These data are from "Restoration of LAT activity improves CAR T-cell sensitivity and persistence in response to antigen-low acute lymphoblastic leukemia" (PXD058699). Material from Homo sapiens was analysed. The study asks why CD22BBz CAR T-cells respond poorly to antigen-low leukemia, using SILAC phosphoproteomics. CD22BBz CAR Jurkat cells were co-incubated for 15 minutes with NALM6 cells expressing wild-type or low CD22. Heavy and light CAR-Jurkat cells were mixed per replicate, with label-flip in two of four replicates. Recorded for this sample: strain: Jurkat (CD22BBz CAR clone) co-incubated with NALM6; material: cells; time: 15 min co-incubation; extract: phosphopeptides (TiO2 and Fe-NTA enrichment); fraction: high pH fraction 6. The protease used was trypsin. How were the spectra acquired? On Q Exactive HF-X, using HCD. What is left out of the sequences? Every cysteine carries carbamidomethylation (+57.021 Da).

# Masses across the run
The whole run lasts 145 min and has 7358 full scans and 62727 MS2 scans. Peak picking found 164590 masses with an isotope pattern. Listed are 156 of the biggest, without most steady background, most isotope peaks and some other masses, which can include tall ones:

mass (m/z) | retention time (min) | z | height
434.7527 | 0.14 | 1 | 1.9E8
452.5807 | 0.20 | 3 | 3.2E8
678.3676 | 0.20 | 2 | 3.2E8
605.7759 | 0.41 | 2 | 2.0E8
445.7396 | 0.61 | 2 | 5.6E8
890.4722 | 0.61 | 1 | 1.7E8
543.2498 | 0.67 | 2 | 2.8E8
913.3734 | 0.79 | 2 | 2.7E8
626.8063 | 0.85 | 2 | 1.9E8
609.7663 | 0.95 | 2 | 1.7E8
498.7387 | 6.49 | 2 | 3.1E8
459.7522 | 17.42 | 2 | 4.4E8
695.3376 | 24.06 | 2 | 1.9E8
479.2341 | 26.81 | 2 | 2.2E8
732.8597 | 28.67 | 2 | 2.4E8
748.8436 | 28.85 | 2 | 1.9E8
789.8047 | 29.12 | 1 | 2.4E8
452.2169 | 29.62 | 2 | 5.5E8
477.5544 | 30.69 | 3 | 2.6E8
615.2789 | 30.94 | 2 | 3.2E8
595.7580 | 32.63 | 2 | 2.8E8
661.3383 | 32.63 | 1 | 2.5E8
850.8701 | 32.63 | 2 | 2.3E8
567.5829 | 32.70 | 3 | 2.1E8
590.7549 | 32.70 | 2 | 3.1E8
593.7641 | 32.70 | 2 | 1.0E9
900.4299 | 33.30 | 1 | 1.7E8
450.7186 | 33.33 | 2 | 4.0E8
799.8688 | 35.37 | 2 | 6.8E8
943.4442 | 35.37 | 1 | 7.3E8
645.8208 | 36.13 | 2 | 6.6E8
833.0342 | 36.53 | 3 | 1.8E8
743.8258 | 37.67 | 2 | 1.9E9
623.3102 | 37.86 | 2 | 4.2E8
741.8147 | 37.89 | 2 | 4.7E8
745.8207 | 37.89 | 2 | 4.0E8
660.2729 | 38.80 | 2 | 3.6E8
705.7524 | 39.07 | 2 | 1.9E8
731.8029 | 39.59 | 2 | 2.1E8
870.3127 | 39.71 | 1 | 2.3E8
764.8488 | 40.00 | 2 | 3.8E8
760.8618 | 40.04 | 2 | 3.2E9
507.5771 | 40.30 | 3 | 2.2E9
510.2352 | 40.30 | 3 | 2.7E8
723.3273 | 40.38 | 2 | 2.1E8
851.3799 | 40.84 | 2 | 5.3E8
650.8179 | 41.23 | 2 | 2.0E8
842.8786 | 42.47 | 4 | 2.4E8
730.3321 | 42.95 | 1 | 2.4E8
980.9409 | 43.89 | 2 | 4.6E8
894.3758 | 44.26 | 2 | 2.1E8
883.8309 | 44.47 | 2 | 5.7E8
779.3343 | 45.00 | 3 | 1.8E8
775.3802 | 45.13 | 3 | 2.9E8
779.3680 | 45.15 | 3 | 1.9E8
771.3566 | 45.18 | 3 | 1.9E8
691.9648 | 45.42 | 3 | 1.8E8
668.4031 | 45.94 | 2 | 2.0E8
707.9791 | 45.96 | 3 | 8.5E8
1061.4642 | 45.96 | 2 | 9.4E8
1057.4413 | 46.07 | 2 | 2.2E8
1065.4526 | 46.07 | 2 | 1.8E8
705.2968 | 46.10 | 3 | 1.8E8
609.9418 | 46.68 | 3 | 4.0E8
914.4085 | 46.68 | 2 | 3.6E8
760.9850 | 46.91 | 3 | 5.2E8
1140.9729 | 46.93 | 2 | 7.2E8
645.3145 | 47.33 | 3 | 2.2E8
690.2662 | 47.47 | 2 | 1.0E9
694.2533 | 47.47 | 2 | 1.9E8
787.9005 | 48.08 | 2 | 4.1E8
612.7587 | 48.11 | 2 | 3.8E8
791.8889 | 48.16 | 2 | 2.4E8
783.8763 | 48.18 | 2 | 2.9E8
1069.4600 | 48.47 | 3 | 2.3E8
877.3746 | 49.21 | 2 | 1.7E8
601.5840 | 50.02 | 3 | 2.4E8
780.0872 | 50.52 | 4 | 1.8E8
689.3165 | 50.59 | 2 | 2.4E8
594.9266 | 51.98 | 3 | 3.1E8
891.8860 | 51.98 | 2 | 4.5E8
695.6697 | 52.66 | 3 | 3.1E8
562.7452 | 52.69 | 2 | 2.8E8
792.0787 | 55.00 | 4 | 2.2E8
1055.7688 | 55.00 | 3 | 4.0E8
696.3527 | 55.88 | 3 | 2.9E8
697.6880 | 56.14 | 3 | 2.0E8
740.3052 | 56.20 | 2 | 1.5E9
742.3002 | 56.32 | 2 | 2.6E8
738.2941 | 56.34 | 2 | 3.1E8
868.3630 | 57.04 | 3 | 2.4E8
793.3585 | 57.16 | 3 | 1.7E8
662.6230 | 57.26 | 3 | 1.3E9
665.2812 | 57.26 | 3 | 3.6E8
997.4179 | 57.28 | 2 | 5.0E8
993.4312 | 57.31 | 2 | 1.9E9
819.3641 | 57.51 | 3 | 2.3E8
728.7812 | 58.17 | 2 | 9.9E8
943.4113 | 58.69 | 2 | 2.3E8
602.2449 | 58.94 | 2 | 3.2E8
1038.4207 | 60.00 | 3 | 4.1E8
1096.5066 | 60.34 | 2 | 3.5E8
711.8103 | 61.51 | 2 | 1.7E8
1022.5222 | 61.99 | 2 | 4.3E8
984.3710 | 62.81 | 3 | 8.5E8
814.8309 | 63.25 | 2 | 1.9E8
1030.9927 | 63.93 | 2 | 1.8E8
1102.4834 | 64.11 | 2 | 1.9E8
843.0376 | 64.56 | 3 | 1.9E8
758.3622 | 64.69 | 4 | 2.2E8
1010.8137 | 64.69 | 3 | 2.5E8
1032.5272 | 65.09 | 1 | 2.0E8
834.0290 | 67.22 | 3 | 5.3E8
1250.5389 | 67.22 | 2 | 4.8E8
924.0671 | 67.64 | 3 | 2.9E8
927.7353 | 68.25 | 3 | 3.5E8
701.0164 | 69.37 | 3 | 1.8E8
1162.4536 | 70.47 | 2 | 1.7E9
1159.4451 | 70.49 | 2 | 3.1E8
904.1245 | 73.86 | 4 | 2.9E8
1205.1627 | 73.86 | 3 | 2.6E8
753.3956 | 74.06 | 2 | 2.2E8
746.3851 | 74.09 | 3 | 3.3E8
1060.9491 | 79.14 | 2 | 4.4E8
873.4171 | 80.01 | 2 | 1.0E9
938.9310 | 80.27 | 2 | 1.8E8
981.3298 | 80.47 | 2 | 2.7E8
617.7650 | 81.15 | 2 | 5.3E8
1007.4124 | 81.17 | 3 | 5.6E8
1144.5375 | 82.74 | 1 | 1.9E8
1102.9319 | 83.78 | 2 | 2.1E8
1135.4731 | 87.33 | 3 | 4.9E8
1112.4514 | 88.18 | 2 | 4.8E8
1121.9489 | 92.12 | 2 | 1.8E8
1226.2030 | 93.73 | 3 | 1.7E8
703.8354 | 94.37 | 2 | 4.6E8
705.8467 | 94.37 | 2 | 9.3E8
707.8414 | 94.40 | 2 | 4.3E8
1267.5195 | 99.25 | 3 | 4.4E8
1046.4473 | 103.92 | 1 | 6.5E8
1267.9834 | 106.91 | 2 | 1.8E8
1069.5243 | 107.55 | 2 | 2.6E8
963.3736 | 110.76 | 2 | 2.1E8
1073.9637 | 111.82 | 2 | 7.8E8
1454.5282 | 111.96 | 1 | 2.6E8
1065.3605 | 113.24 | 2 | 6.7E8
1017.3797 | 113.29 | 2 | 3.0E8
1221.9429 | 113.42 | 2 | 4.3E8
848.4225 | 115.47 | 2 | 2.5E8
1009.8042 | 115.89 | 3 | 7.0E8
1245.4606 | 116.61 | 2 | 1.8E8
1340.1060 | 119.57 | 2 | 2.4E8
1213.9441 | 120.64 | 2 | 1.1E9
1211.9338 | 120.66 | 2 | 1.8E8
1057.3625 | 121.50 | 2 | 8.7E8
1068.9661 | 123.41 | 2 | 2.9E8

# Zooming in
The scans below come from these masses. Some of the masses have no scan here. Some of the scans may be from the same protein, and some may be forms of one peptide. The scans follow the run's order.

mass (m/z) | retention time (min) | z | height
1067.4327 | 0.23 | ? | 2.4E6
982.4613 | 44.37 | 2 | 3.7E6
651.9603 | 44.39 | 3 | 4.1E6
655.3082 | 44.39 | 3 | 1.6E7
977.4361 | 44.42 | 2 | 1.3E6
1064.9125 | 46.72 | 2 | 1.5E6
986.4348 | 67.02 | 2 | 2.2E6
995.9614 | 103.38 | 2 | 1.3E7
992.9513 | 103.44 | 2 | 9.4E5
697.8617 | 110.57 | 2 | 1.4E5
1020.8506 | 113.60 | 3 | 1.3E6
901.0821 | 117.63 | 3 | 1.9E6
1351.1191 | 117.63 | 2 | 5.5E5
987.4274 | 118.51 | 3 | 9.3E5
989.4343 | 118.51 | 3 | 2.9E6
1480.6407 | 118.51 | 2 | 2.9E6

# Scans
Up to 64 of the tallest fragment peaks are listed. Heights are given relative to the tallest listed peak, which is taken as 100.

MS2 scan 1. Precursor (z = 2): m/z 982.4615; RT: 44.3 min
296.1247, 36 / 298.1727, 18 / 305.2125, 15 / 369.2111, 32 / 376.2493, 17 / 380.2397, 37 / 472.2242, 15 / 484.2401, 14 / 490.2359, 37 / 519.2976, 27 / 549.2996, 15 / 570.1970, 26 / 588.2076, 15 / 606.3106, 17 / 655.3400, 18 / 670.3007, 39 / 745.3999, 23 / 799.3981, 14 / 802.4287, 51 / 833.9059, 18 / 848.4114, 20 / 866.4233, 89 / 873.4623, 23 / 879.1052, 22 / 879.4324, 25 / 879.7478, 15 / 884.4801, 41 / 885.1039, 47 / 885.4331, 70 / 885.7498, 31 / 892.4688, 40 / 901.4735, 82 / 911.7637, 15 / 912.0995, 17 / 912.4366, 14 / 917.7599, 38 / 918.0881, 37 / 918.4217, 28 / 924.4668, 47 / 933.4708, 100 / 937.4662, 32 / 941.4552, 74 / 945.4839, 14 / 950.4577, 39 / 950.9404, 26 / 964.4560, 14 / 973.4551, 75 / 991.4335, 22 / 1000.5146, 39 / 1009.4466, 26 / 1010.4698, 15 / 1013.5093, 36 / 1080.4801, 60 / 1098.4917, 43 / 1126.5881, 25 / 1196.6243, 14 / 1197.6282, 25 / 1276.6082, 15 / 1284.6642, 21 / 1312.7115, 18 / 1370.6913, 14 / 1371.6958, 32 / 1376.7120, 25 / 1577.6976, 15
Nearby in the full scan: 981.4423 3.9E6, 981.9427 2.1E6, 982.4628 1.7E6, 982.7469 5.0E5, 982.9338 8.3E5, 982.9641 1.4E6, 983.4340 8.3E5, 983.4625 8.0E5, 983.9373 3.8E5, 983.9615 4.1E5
Annotated peaks:
y2: 298.1727
y3: 369.2111
y4: 484.2401
y6: 670.3007
y8: 866.4233
y9: 937.4662
y13: 1376.7120
b4: 588.2076
b9: 1098.4917
y3-64: 305.2125
y8-64: 802.4287
y8-18: 848.4114
y9-64: 873.4623
y13-64: 1312.7115
b4-98: 490.2359
b4-18: 570.1970
b8-18: 1009.4466
b9-98: 1000.5146
b9-18: 1080.4801
b11-98: 1196.6243
b11-18: 1276.6082
b14-18: 1577.6976
p-98^2: 933.4708
p-64^2: 950.4577
p-18^2: 973.4551
Assignment: EER[Label:13C(6)]S[Phospho]PQTLAPVGEDAM[Oxidation]K[Label:2H(4)]
ID confidence: 0.85
Competing matches: nothing close
Source protein: Symplekin (SYMPK, Q92797)

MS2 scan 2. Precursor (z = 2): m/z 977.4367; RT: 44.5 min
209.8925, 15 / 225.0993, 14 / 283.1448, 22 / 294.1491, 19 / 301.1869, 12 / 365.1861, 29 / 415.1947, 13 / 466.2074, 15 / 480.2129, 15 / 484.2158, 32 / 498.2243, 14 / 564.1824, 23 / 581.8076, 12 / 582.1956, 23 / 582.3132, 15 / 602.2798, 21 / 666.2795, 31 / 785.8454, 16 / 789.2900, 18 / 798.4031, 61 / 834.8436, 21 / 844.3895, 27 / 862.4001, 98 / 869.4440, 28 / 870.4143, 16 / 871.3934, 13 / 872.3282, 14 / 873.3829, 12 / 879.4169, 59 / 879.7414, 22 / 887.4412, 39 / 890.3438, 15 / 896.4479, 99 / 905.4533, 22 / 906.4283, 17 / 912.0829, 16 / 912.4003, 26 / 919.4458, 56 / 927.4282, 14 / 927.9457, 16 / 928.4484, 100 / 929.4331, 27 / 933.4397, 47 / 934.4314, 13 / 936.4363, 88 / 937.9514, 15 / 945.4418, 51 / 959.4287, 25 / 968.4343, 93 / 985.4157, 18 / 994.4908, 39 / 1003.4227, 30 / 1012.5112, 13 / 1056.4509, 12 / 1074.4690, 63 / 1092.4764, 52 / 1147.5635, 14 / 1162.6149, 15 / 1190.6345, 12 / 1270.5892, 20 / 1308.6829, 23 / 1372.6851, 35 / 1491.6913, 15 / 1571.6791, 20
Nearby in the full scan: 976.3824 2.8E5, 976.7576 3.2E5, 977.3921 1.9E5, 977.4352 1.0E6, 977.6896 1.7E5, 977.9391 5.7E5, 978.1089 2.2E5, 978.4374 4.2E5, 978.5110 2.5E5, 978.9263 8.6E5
Annotated peaks:
y2: 294.1491
y3: 365.1861
y4: 480.2129
y6: 666.2795
y8: 862.4001
y9: 933.4397
y11: 1147.5635
y13: 1372.6851
b3: 415.1947
b4: 582.1956
b9: 1092.4764
y3-64: 301.1869
y6-64: 602.2798
y8-64: 798.4031
y8-18: 844.3895
y9-64: 869.4440
y13-64: 1308.6829
b4-98: 484.2158
b4-18: 564.1824
b6-18: 789.2900
b7-18: 890.3438
b8-18: 1003.4227
b9-98: 994.4908
b9-18: 1074.4690
b11-18: 1270.5892
b14-18: 1571.6791
p-98^2: 928.4484
p-64^2: 945.4418
p-18^2: 968.4343
PVGED internal: 498.2243
Assignment: EERS[Phospho]PQTLAPVGEDAM[Oxidation]K
ID confidence: 0.99
Competing matches: nothing close
Source protein: Symplekin (SYMPK, Q92797)

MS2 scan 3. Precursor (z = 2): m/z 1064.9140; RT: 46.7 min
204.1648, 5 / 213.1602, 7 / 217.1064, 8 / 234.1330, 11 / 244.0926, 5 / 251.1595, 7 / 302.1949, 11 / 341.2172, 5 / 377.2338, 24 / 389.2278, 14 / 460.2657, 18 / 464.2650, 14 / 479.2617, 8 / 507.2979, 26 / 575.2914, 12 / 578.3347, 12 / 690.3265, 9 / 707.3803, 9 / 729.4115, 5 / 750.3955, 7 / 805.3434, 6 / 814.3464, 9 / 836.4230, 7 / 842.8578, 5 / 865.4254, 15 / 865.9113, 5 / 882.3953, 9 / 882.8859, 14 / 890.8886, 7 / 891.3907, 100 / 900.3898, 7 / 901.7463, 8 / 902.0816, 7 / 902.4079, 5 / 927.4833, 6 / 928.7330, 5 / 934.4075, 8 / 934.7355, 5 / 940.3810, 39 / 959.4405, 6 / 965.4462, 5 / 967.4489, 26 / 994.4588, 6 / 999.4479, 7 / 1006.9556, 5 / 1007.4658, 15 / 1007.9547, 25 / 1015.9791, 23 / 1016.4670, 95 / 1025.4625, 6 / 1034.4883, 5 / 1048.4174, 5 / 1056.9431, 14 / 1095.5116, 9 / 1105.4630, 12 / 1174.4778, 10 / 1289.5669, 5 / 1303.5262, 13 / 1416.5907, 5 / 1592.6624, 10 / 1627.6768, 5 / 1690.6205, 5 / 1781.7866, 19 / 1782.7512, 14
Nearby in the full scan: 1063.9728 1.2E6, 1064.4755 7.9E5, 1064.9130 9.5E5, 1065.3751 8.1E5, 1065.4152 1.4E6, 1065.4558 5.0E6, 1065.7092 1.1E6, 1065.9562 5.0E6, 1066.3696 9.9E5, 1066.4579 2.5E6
Annotated peaks:
y3: 377.2338
y4: 464.2650
y7: 750.3955
y8: 865.4254
y9: 994.4588
y10: 1095.5116
b2: 213.1602
b3: 341.2172
y15-98: 1690.6205
Assignment: VLQDS[Phospho]DS[Phospho]ETEDTNASPEK[Label:2H(4)]
ID confidence: 0.85
Competing matches: nothing close
Source protein: Claspin (CLSPN, Q9HAW4)

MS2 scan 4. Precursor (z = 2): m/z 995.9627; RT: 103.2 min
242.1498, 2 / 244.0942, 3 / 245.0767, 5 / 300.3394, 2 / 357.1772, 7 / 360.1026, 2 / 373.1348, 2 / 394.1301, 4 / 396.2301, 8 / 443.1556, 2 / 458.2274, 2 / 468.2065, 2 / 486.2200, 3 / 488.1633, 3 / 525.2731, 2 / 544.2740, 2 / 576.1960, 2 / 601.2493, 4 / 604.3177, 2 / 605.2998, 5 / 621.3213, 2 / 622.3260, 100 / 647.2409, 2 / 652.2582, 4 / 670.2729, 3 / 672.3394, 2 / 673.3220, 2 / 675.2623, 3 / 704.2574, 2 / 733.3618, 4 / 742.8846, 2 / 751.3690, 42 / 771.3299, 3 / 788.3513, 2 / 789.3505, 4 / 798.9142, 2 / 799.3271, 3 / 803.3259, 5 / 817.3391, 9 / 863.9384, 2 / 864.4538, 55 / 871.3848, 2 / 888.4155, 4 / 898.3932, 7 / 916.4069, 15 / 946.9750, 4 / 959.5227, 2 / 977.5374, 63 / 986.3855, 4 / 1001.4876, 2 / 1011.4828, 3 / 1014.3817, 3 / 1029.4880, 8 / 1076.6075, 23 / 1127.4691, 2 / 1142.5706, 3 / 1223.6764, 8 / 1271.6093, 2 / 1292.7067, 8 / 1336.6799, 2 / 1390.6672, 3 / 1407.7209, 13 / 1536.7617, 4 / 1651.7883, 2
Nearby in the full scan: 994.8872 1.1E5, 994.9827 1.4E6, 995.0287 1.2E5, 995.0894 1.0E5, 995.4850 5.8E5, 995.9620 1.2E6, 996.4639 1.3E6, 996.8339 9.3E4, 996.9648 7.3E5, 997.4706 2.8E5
Annotated peaks:
y3: 396.2301
y4: 525.2731
y5: 622.3260
y6: 751.3690
y7: 864.4538
y8: 977.5374
y9: 1076.6075
y10: 1223.6764
y11: 1390.6672
b3: 242.1498
b4: 357.1772
b5: 486.2200
b6: 601.2493
b9: 1014.3817
b10: 1127.4691
y5-18: 604.3177
y5-17: 605.2998
y6-18: 733.3618
y8-18: 959.5227
y11-98: 1292.7067
y12-98: 1407.7209
y13-98: 1536.7617
y14-98: 1651.7883
b5-18: 468.2065
b7-98: 670.2729
b8-98: 817.3391
b9-98: 916.4069
b10-98: 1029.4880
b11-98: 1142.5706
b12-98: 1271.6093
a5: 458.2274
a9: 986.3855
p-98^2: 946.9750
GAD internal: 244.0942
DE internal: 245.0767
DED internal: 360.1026
GADE internal: 373.1348
Assignment: LGADEDS[Phospho]FVILEPETNR[Label:13C(6)]
ID confidence: 0.99
Competing matches: nothing close
Source protein: Claspin (CLSPN, Q9HAW4)

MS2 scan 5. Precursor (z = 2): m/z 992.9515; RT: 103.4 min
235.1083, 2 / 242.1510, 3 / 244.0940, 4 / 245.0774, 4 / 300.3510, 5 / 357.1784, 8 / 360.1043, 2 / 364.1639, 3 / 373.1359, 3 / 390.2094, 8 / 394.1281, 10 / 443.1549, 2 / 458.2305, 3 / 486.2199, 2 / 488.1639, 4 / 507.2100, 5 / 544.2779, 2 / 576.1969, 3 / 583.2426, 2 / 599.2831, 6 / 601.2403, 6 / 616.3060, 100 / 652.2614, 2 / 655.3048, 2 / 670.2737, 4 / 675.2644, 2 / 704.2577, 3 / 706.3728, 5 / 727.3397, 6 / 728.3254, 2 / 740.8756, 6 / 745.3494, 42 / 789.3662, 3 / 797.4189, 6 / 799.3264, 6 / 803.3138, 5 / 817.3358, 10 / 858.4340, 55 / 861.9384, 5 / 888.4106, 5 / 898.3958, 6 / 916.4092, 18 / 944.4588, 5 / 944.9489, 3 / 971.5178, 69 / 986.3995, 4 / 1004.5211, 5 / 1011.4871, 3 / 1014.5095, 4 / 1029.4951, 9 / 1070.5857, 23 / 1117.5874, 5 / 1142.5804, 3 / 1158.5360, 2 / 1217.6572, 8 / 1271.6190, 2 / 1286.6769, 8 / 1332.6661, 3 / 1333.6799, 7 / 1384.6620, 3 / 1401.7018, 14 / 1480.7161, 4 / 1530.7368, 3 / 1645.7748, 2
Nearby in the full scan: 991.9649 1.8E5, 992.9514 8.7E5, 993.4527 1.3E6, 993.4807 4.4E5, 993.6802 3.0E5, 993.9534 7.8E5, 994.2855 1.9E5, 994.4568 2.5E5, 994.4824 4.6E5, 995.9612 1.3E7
Compared with scan 4, this peptide measures about 6.02 Da lighter. Recurring here: that scan's b3, b4 and b5. Moved by the same mass: that scan's y3 to 390.2094, y5 to 616.3060, y6 to 745.3494, y7 to 858.4340, y8 to 971.5178.
Annotated peaks:
y3: 390.2094
y5: 616.3060
y6: 745.3494
y7: 858.4340
y8: 971.5178
y9: 1070.5857
y10: 1217.6572
y11: 1384.6620
b3: 242.1510
b4: 357.1784
b5: 486.2199
y5-17: 599.2831
y6-18: 727.3397
y6-17: 728.3254
y11-98: 1286.6769
y12-98: 1401.7018
y13-98: 1530.7368
y14-98: 1645.7748
b6-18: 583.2426
b7-98: 670.2737
b8-98: 817.3358
b9-98: 916.4092
b10-98: 1029.4951
b11-98: 1142.5804
b12-98: 1271.6190
GAD internal: 244.0940
DE internal: 245.0774
DED internal: 360.1043
GADE internal: 373.1359
Assignment: LGADEDS[Phospho]FVILEPETNR
ID confidence: 0.99
Competing matches: nothing close
Source protein: Claspin (CLSPN, Q9HAW4)

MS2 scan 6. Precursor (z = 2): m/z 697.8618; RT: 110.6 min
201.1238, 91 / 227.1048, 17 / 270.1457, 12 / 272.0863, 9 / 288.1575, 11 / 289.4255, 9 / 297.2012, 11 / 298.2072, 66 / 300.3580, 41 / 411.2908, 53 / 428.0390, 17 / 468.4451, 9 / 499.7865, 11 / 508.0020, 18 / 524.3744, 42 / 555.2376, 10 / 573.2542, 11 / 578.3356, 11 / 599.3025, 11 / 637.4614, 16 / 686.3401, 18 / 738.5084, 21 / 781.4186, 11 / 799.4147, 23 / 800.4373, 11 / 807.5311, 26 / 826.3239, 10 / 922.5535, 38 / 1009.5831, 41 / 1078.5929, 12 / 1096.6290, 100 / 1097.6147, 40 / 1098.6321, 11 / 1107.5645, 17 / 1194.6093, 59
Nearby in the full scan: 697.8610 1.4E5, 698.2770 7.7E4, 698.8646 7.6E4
Annotated peaks:
y2: 298.2072
y3: 411.2908
y4: 524.3744
y5: 637.4614
y6: 738.5084
y9: 1107.5645
y10: 1194.6093
b2: 201.1238
b3: 288.1575
y7-98: 807.5311
y8-98: 922.5535
y9-98: 1009.5831
y10-98: 1096.6290
b3-18: 270.1457
Assignment: SLSSDS[Phospho]TLLLFK[Label:2H(4)]
ID confidence: 0.98
Competing matches: nothing close
Source protein: Claspin (CLSPN, Q9HAW4)

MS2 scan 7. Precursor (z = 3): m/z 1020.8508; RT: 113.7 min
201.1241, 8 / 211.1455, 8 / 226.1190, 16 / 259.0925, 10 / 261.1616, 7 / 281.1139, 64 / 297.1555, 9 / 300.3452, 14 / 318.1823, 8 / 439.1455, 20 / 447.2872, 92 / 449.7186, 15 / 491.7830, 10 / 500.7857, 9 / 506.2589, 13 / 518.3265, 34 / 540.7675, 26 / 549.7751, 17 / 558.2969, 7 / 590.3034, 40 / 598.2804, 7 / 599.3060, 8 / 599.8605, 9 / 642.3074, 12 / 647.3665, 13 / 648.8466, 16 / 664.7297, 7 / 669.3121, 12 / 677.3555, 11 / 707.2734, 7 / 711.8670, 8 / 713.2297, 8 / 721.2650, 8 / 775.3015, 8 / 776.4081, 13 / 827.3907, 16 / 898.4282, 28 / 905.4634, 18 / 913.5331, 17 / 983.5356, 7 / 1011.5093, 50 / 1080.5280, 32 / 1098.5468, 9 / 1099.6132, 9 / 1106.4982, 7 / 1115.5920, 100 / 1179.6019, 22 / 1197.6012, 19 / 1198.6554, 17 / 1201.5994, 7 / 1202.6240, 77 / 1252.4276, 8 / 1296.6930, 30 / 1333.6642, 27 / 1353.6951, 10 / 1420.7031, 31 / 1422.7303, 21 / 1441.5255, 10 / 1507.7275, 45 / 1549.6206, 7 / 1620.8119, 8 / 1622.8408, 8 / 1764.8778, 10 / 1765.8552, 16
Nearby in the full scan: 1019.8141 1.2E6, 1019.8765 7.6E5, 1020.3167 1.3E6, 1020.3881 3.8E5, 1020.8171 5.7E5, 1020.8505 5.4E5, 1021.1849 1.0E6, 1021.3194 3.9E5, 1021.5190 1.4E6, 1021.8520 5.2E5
Annotated peaks:
y4: 447.2872
y5: 518.3265
y6: 647.3665
y7: 776.4081
y8: 905.4634
y10: 1115.5920
y10^2: 558.2969
y11: 1202.6240
y12: 1333.6642
y13: 1420.7031
y14: 1507.7275
y15: 1620.8119
y17: 1764.8778
b5: 642.3074
b7: 827.3907
b8: 898.4282
b8^2: 449.7186
b9: 1011.5093
b9^2: 506.2589
b10: 1098.5468
b10^2: 549.7751
b11: 1197.6012
b11^2: 599.3060
b12: 1296.6930
b12^2: 648.8466
b13: 1353.6951
b13^2: 677.3555
y24-17^2: 1201.5994
b9-98: 913.5331
b10-18: 1080.5280
b10-98^2: 500.7857
b10-18^2: 540.7675
b11-18: 1179.6019
b11-18^2: 590.3034
b12-98^2: 599.8605
b14-18: 1422.7303
b14-18^2: 711.8670
b16-18: 1622.8408
IS internal: 201.1241
PL internal: 211.1455
PQ internal: 226.1190
EE internal: 259.0925
APQ internal: 297.1555
PLEEEA internal: 669.3121
Assignment: R[Label:13C(6)]LS[Phospho]AQGQAISVVGSLSSMSPLEEEAPQAK[Label:2H(4)]
ID confidence: 0.99
Competing matches: nothing close
Source protein: Symplekin (SYMPK, Q92797)

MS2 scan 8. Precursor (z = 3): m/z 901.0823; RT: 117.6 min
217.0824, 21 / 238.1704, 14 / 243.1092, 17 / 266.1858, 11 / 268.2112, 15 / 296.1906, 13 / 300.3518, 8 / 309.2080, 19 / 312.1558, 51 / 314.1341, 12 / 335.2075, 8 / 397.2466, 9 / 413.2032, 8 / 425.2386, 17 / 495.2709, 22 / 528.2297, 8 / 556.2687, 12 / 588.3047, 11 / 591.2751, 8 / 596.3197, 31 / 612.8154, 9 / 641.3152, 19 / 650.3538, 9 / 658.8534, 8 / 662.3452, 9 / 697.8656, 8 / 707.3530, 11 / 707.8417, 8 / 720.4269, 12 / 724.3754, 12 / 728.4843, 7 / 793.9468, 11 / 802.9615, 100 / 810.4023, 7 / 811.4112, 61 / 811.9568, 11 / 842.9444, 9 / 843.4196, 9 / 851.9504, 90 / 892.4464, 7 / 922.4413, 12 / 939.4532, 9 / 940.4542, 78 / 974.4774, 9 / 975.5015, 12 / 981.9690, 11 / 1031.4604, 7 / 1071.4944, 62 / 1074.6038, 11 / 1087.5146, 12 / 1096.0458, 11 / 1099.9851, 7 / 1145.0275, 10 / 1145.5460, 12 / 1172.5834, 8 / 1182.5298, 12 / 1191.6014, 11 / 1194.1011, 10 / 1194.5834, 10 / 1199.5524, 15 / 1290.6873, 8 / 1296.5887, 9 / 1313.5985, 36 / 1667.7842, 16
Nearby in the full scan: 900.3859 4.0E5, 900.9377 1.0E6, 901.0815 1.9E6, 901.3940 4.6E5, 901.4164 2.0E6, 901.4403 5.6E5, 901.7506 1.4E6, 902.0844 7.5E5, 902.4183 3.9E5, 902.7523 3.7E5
Annotated peaks:
y2: 238.1704
y3: 309.2080
y5: 495.2709
y6: 596.3197
y7: 724.3754
y8: 811.4112
y9: 940.4542
y10: 1071.4944
y11: 1199.5524
y12: 1313.5985
y18^2: 1087.5146
y19^2: 1145.0275
b2: 217.0824
b3: 314.1341
b4: 413.2032
b5: 528.2297
b6: 641.3152
y7-17: 707.3530
y9-18: 922.4413
y11-17: 1182.5298
y11-18^2: 591.2751
y17-98^2: 981.9690
y21-98^2: 1194.1011
b10-98: 1191.6014
NQ internal: 243.1092
YK[Label:2H(4)] internal: 296.1906
DPV internal: 312.1558
PVDI internal: 425.2386
PVDIY internal: 588.3047
PVDIYK[Label:2H(4)] internal: 720.4269
Assignment: TDPVDIYK[Label:2H(4)]S[Phospho]WVNQMESQTGEASK[Label:2H(4)]
ID confidence: 0.99
Competing matches: nothing close
Source protein: Ras GTPase-activating-like protein IQGAP1 (IQGAP1, P46940)

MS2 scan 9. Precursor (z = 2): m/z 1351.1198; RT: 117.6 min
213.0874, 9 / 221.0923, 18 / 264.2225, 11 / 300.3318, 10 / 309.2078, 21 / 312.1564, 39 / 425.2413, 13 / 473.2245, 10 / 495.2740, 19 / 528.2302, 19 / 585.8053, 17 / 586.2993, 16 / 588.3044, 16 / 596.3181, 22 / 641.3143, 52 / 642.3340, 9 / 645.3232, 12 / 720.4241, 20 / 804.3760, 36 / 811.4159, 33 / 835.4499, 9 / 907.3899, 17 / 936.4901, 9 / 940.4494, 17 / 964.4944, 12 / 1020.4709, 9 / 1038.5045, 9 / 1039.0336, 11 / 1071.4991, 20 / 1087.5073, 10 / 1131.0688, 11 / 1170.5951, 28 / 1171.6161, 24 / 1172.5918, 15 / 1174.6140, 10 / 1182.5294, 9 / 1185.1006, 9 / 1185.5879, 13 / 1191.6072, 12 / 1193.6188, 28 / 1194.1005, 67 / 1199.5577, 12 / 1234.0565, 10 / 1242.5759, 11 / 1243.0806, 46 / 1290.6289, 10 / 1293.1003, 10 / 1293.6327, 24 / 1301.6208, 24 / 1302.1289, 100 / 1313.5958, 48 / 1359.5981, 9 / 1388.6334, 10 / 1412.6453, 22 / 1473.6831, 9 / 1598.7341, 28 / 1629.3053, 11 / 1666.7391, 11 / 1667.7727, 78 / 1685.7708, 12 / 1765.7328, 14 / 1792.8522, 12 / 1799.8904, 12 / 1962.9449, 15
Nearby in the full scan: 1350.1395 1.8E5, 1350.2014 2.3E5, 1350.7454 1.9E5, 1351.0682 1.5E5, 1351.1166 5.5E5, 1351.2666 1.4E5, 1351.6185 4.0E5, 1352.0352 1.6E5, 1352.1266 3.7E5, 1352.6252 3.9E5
The same neutral mass as scan 8, in a different charge state and at about the same time. Recurring here: scan 8's y5, y6, y8, y9, y10, y11, y12 and y18^2.
Annotated peaks:
y3: 309.2078
y5: 495.2740
y6: 596.3181
y8: 811.4159
y9: 940.4494
y10: 1071.4991
y11: 1199.5577
y12: 1313.5958
y13: 1412.6453
y14: 1598.7341
y15: 1765.7328
y18^2: 1087.5073
y21^2: 1243.0806
b5: 528.2302
b6: 641.3143
b7: 804.3760
b8: 936.4901
b11: 1388.6334
y11-17: 1182.5294
y15-98: 1667.7727
y16-98: 1799.8904
y17-98: 1962.9449
y18-98^2: 1038.5045
y21-98^2: 1194.1005
y21-18^2: 1234.0565
b10-98: 1191.6072
b15-98: 1792.8522
p-98^2: 1302.1289
DP internal: 213.0874
DPV internal: 312.1564
PVDI internal: 425.2413
PVDIY internal: 588.3044
PVDIYK[Label:2H(4)] internal: 720.4241
Assignment: TDPVDIYK[Label:2H(4)]S[Phospho]WVNQMESQTGEASK[Label:2H(4)]
ID confidence: 0.99
Competing matches: nothing close
Source protein: Ras GTPase-activating-like protein IQGAP1 (IQGAP1, P46940)

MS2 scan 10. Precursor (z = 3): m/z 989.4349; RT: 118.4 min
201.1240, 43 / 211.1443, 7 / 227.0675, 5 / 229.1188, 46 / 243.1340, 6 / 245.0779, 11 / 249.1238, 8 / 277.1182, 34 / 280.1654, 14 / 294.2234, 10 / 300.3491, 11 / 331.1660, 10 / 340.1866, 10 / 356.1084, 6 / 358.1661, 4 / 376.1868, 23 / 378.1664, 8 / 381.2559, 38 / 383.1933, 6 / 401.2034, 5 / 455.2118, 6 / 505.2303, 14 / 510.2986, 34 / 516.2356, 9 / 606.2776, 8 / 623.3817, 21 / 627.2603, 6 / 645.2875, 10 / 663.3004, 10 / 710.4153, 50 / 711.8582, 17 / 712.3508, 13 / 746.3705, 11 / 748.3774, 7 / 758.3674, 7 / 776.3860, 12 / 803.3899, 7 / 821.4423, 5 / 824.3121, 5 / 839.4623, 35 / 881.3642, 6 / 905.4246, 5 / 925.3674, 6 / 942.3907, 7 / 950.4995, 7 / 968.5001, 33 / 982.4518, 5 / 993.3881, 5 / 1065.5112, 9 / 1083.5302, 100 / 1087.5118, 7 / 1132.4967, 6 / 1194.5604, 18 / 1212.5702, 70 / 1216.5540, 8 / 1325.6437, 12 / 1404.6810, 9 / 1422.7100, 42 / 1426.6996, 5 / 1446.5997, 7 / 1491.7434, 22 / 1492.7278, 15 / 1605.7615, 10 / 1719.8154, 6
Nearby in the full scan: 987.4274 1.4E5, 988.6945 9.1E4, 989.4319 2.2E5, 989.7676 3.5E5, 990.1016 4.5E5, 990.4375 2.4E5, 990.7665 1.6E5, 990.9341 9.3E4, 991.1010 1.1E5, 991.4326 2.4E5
Annotated peaks:
y2: 294.2234
y3: 381.2559
y4: 510.2986
y5: 623.3817
y6: 710.4153
y7: 839.4623
y8: 968.5001
y9: 1083.5302
y10: 1212.5702
y11: 1325.6437
y12: 1422.7100
y12^2: 711.8582
b2: 229.1188
b3: 376.1868
b4: 505.2303
b5: 606.2776
b6: 663.3004
b7: 776.3860
b8: 905.4246
y7-18: 821.4423
y9-18: 1065.5112
y10-18: 1194.5604
y13-98^2: 746.3705
y14-98: 1605.7615
y14-98^2: 803.3899
y15-98: 1719.8154
y17-98^2: 982.4518
b6-18: 645.2875
b7-18: 758.3674
b13-98: 1446.5997
a2: 201.1240
PL internal: 211.1443
ED-18 internal: 227.0675
LE internal: 243.1340
ED internal: 245.0779
FE-28 internal: 249.1238
FE internal: 277.1182
PLE internal: 340.1866
FET internal: 378.1664
ETGL internal: 401.2034
PLED internal: 455.2118
Assignment: DLFETGLEDENNS[Phospho]PLEDEESLESIR[Label:13C(6)]
ID confidence: 0.99
Competing matches: nothing close
Source protein: Claspin (CLSPN, Q9HAW4)

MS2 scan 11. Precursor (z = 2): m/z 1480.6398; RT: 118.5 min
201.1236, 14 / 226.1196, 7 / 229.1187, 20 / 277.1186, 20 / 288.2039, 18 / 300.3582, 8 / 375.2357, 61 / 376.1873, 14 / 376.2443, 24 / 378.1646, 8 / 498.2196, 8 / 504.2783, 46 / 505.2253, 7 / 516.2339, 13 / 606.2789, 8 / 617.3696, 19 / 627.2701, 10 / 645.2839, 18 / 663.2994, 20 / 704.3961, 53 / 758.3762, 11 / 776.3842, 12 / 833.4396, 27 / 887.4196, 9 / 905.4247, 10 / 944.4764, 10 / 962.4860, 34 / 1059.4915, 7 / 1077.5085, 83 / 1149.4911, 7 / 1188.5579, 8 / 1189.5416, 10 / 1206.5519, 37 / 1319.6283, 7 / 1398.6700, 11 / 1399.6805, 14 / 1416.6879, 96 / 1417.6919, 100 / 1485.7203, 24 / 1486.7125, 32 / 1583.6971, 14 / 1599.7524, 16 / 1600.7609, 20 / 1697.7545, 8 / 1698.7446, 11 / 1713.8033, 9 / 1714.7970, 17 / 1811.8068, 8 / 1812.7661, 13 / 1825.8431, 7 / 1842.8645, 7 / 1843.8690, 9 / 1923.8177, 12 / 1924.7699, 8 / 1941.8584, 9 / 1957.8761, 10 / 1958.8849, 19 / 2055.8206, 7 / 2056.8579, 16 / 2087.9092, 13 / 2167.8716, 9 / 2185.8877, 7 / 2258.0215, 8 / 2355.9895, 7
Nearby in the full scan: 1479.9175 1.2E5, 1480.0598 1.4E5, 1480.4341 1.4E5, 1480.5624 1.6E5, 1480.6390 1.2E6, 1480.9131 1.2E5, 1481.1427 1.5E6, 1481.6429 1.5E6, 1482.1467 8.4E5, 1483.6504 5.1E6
Compared with scan 10, the neutral mass is about 6.02 Da lighter. The peaks in common include scan 10's b2, b3, b4, b5, b6, b7 and b8. Moved by the same mass: that scan's y2 to 288.2039, y3 to 375.2357, y4 to 504.2783, y6 to 704.3961, y7 to 833.4396.
Annotated peaks:
y2: 288.2039
y3: 375.2357
y4: 504.2783
y6: 704.3961
y7: 833.4396
y8: 962.4860
y9: 1077.5085
y10: 1206.5519
y11: 1319.6283
y12: 1416.6879
y13: 1583.6971
b2: 229.1187
b3: 376.1873
b4: 505.2253
b5: 606.2789
b6: 663.2994
b7: 776.3842
b8: 905.4247
b10: 1149.4911
y8-18: 944.4764
y9-18: 1059.4915
y12-18: 1398.6700
y13-98: 1485.7203
y14-98: 1599.7524
y15-98: 1713.8033
y17-98: 1957.8761
y18-17: 2167.8716
b6-18: 645.2839
b7-18: 758.3762
b8-18: 887.4196
a2: 201.1236
FE internal: 277.1186
FET internal: 378.1646
y12-18+i: 1399.6805
y12+i: 1417.6919
y13-98+i: 1486.7125
y14-98+i: 1600.7609
y15-98+i: 1714.7970
y17-98+i: 1958.8849
Assignment: DLFETGLEDENNS[Phospho]PLEDEESLESIR
ID confidence: 0.99
Competing matches: nothing close
Source protein: Claspin (CLSPN, Q9HAW4)

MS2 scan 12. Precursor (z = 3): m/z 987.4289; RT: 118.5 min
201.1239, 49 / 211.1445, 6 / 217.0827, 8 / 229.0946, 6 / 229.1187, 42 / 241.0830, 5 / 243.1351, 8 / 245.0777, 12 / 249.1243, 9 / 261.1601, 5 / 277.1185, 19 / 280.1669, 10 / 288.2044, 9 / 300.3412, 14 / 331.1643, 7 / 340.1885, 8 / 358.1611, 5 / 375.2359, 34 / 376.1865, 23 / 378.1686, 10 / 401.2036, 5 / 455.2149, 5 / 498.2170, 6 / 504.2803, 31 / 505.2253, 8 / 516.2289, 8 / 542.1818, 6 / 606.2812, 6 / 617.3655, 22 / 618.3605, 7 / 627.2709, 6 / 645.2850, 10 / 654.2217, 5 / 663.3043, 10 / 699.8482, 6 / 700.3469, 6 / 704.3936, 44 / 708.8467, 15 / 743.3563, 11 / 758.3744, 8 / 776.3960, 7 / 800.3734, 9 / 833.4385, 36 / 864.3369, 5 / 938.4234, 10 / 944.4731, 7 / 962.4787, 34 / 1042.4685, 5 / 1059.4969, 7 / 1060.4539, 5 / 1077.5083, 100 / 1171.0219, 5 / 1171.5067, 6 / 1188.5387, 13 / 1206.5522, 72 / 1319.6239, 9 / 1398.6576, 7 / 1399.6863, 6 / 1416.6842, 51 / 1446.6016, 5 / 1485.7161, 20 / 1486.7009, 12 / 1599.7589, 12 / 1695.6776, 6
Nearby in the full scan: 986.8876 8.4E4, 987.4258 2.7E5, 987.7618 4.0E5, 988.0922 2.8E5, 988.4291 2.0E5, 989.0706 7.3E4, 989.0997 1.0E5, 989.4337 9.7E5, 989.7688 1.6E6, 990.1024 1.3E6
The same neutral mass as scan 11, in a different charge state and at about the same time. Recurring here: scan 11's y4, y6, y7, y8, y9, y10, y11 and y12.
Annotated peaks:
y2: 288.2044
y3: 375.2359
y4: 504.2803
y5: 617.3655
y6: 704.3936
y7: 833.4385
y8: 962.4787
y9: 1077.5083
y10: 1206.5522
y11: 1319.6239
y12: 1416.6842
y12^2: 708.8467
b2: 229.1187
b3: 376.1865
b4: 505.2253
b5: 606.2812
b6: 663.3043
b7: 776.3960
y8-18: 944.4731
y9-18: 1059.4969
y10-18: 1188.5387
y12-18: 1398.6576
y12-18^2: 699.8482
y12-17^2: 700.3469
y13-98: 1485.7161
y13-98^2: 743.3563
y14-98: 1599.7589
y14-98^2: 800.3734
b6-18: 645.2850
b7-18: 758.3744
b13-98: 1446.6016
a2: 201.1239
PL internal: 211.1445
ES internal: 217.0827
NN internal: 229.0946
LE internal: 243.1351
ED internal: 245.0777
FE-28 internal: 249.1243
LF internal: 261.1601
FE internal: 277.1185
PLE internal: 340.1885
LED internal: 358.1611
FET internal: 378.1686
ETGL internal: 401.2036
PLED internal: 455.2149
Assignment: DLFETGLEDENNS[Phospho]PLEDEESLESIR
ID confidence: 0.99
Competing matches: nothing close
Source protein: Claspin (CLSPN, Q9HAW4)

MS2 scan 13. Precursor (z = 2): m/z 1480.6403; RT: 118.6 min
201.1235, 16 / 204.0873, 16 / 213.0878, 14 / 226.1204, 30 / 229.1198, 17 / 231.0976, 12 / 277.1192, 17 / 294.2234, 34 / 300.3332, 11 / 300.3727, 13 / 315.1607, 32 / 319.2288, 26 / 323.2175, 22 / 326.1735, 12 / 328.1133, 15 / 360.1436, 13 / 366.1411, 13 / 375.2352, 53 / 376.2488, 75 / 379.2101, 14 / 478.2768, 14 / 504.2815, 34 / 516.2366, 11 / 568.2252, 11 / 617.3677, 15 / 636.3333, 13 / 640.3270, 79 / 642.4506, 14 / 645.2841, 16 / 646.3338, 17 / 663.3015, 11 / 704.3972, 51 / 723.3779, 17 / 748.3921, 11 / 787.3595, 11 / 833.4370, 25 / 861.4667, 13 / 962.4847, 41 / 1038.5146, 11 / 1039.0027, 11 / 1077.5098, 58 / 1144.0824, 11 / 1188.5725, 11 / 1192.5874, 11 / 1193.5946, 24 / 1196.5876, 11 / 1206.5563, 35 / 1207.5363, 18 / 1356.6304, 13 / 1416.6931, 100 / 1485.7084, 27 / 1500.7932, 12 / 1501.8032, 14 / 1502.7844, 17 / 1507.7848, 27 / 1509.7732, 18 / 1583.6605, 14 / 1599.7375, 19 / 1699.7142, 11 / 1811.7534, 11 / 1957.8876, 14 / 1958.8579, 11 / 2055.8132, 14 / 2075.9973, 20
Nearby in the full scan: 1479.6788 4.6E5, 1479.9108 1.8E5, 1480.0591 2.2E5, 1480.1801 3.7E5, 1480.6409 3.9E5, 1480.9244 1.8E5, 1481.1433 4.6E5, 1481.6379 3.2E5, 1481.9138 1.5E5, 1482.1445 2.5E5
Same precursor as scan 11 and at about the same time. Recurring here: that scan's y3, y4, y6, y7, y8, y9, y10 and y12.
Annotated peaks:
y3: 375.2352
y4: 504.2815
y5: 617.3677
y6: 704.3972
y7: 833.4370
y8: 962.4847
y9: 1077.5098
y10: 1206.5563
y12: 1416.6931
y15: 1811.7534
b2: 229.1198
b6: 663.3015
y13-98: 1485.7084
y14-98: 1599.7375
y17-98: 1957.8876
b6-18: 645.2841
a2: 201.1235
ET-18 internal: 213.0878
ET internal: 231.0976
FE internal: 277.1192
Assignment: DLFETGLEDENNS[Phospho]PLEDEESLESIR
ID confidence: 0.99
Competing matches: nothing close
Source protein: Claspin (CLSPN, Q9HAW4)

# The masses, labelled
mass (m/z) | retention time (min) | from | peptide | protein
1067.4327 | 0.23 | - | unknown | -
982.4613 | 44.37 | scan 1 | EER[Label:13C(6)]S[Phospho]PQTLAPVGEDAM[Oxidation]K[Label:2H(4)] | SYMPK
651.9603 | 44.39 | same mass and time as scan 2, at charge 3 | EERS[Phospho]PQTLAPVGEDAM[Oxidation]K | SYMPK
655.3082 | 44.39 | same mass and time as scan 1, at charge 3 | EER[Label:13C(6)]S[Phospho]PQTLAPVGEDAM[Oxidation]K[Label:2H(4)] | SYMPK
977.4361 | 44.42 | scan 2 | EERS[Phospho]PQTLAPVGEDAM[Oxidation]K | SYMPK
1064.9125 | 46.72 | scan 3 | VLQDS[Phospho]DS[Phospho]ETEDTNASPEK[Label:2H(4)] | CLSPN
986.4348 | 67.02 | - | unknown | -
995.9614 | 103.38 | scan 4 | LGADEDS[Phospho]FVILEPETNR[Label:13C(6)] | CLSPN
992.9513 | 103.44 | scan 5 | LGADEDS[Phospho]FVILEPETNR | CLSPN
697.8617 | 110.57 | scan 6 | SLSSDS[Phospho]TLLLFK[Label:2H(4)] | CLSPN
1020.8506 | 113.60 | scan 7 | R[Label:13C(6)]LS[Phospho]AQGQAISVVGSLSSMSPLEEEAPQAK[Label:2H(4)] | SYMPK
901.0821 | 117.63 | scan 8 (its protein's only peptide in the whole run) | TDPVDIYK[Label:2H(4)]S[Phospho]WVNQMESQTGEASK[Label:2H(4)] | IQGAP1 (rests on one peptide)
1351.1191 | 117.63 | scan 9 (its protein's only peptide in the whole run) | TDPVDIYK[Label:2H(4)]S[Phospho]WVNQMESQTGEASK[Label:2H(4)] | IQGAP1 (rests on one peptide)
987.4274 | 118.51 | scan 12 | DLFETGLEDENNS[Phospho]PLEDEESLESIR | CLSPN
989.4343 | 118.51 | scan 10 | DLFETGLEDENNS[Phospho]PLEDEESLESIR[Label:13C(6)] | CLSPN
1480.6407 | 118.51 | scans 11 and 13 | DLFETGLEDENNS[Phospho]PLEDEESLESIR | CLSPN

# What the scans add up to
- Scans 1, 2 and 7: 2 peptides of Symplekin (SYMPK, Q92797). These scans cover residues 492-520 and 1240-1256 of its 1274 residues.
- Scans 3, 4, 5, 6, 10, 11, 12 and 13: 4 peptides of Claspin (CLSPN, Q9HAW4). These scans cover residues 61-78, 213-237, 510-526 and 718-729 of its 1339 residues.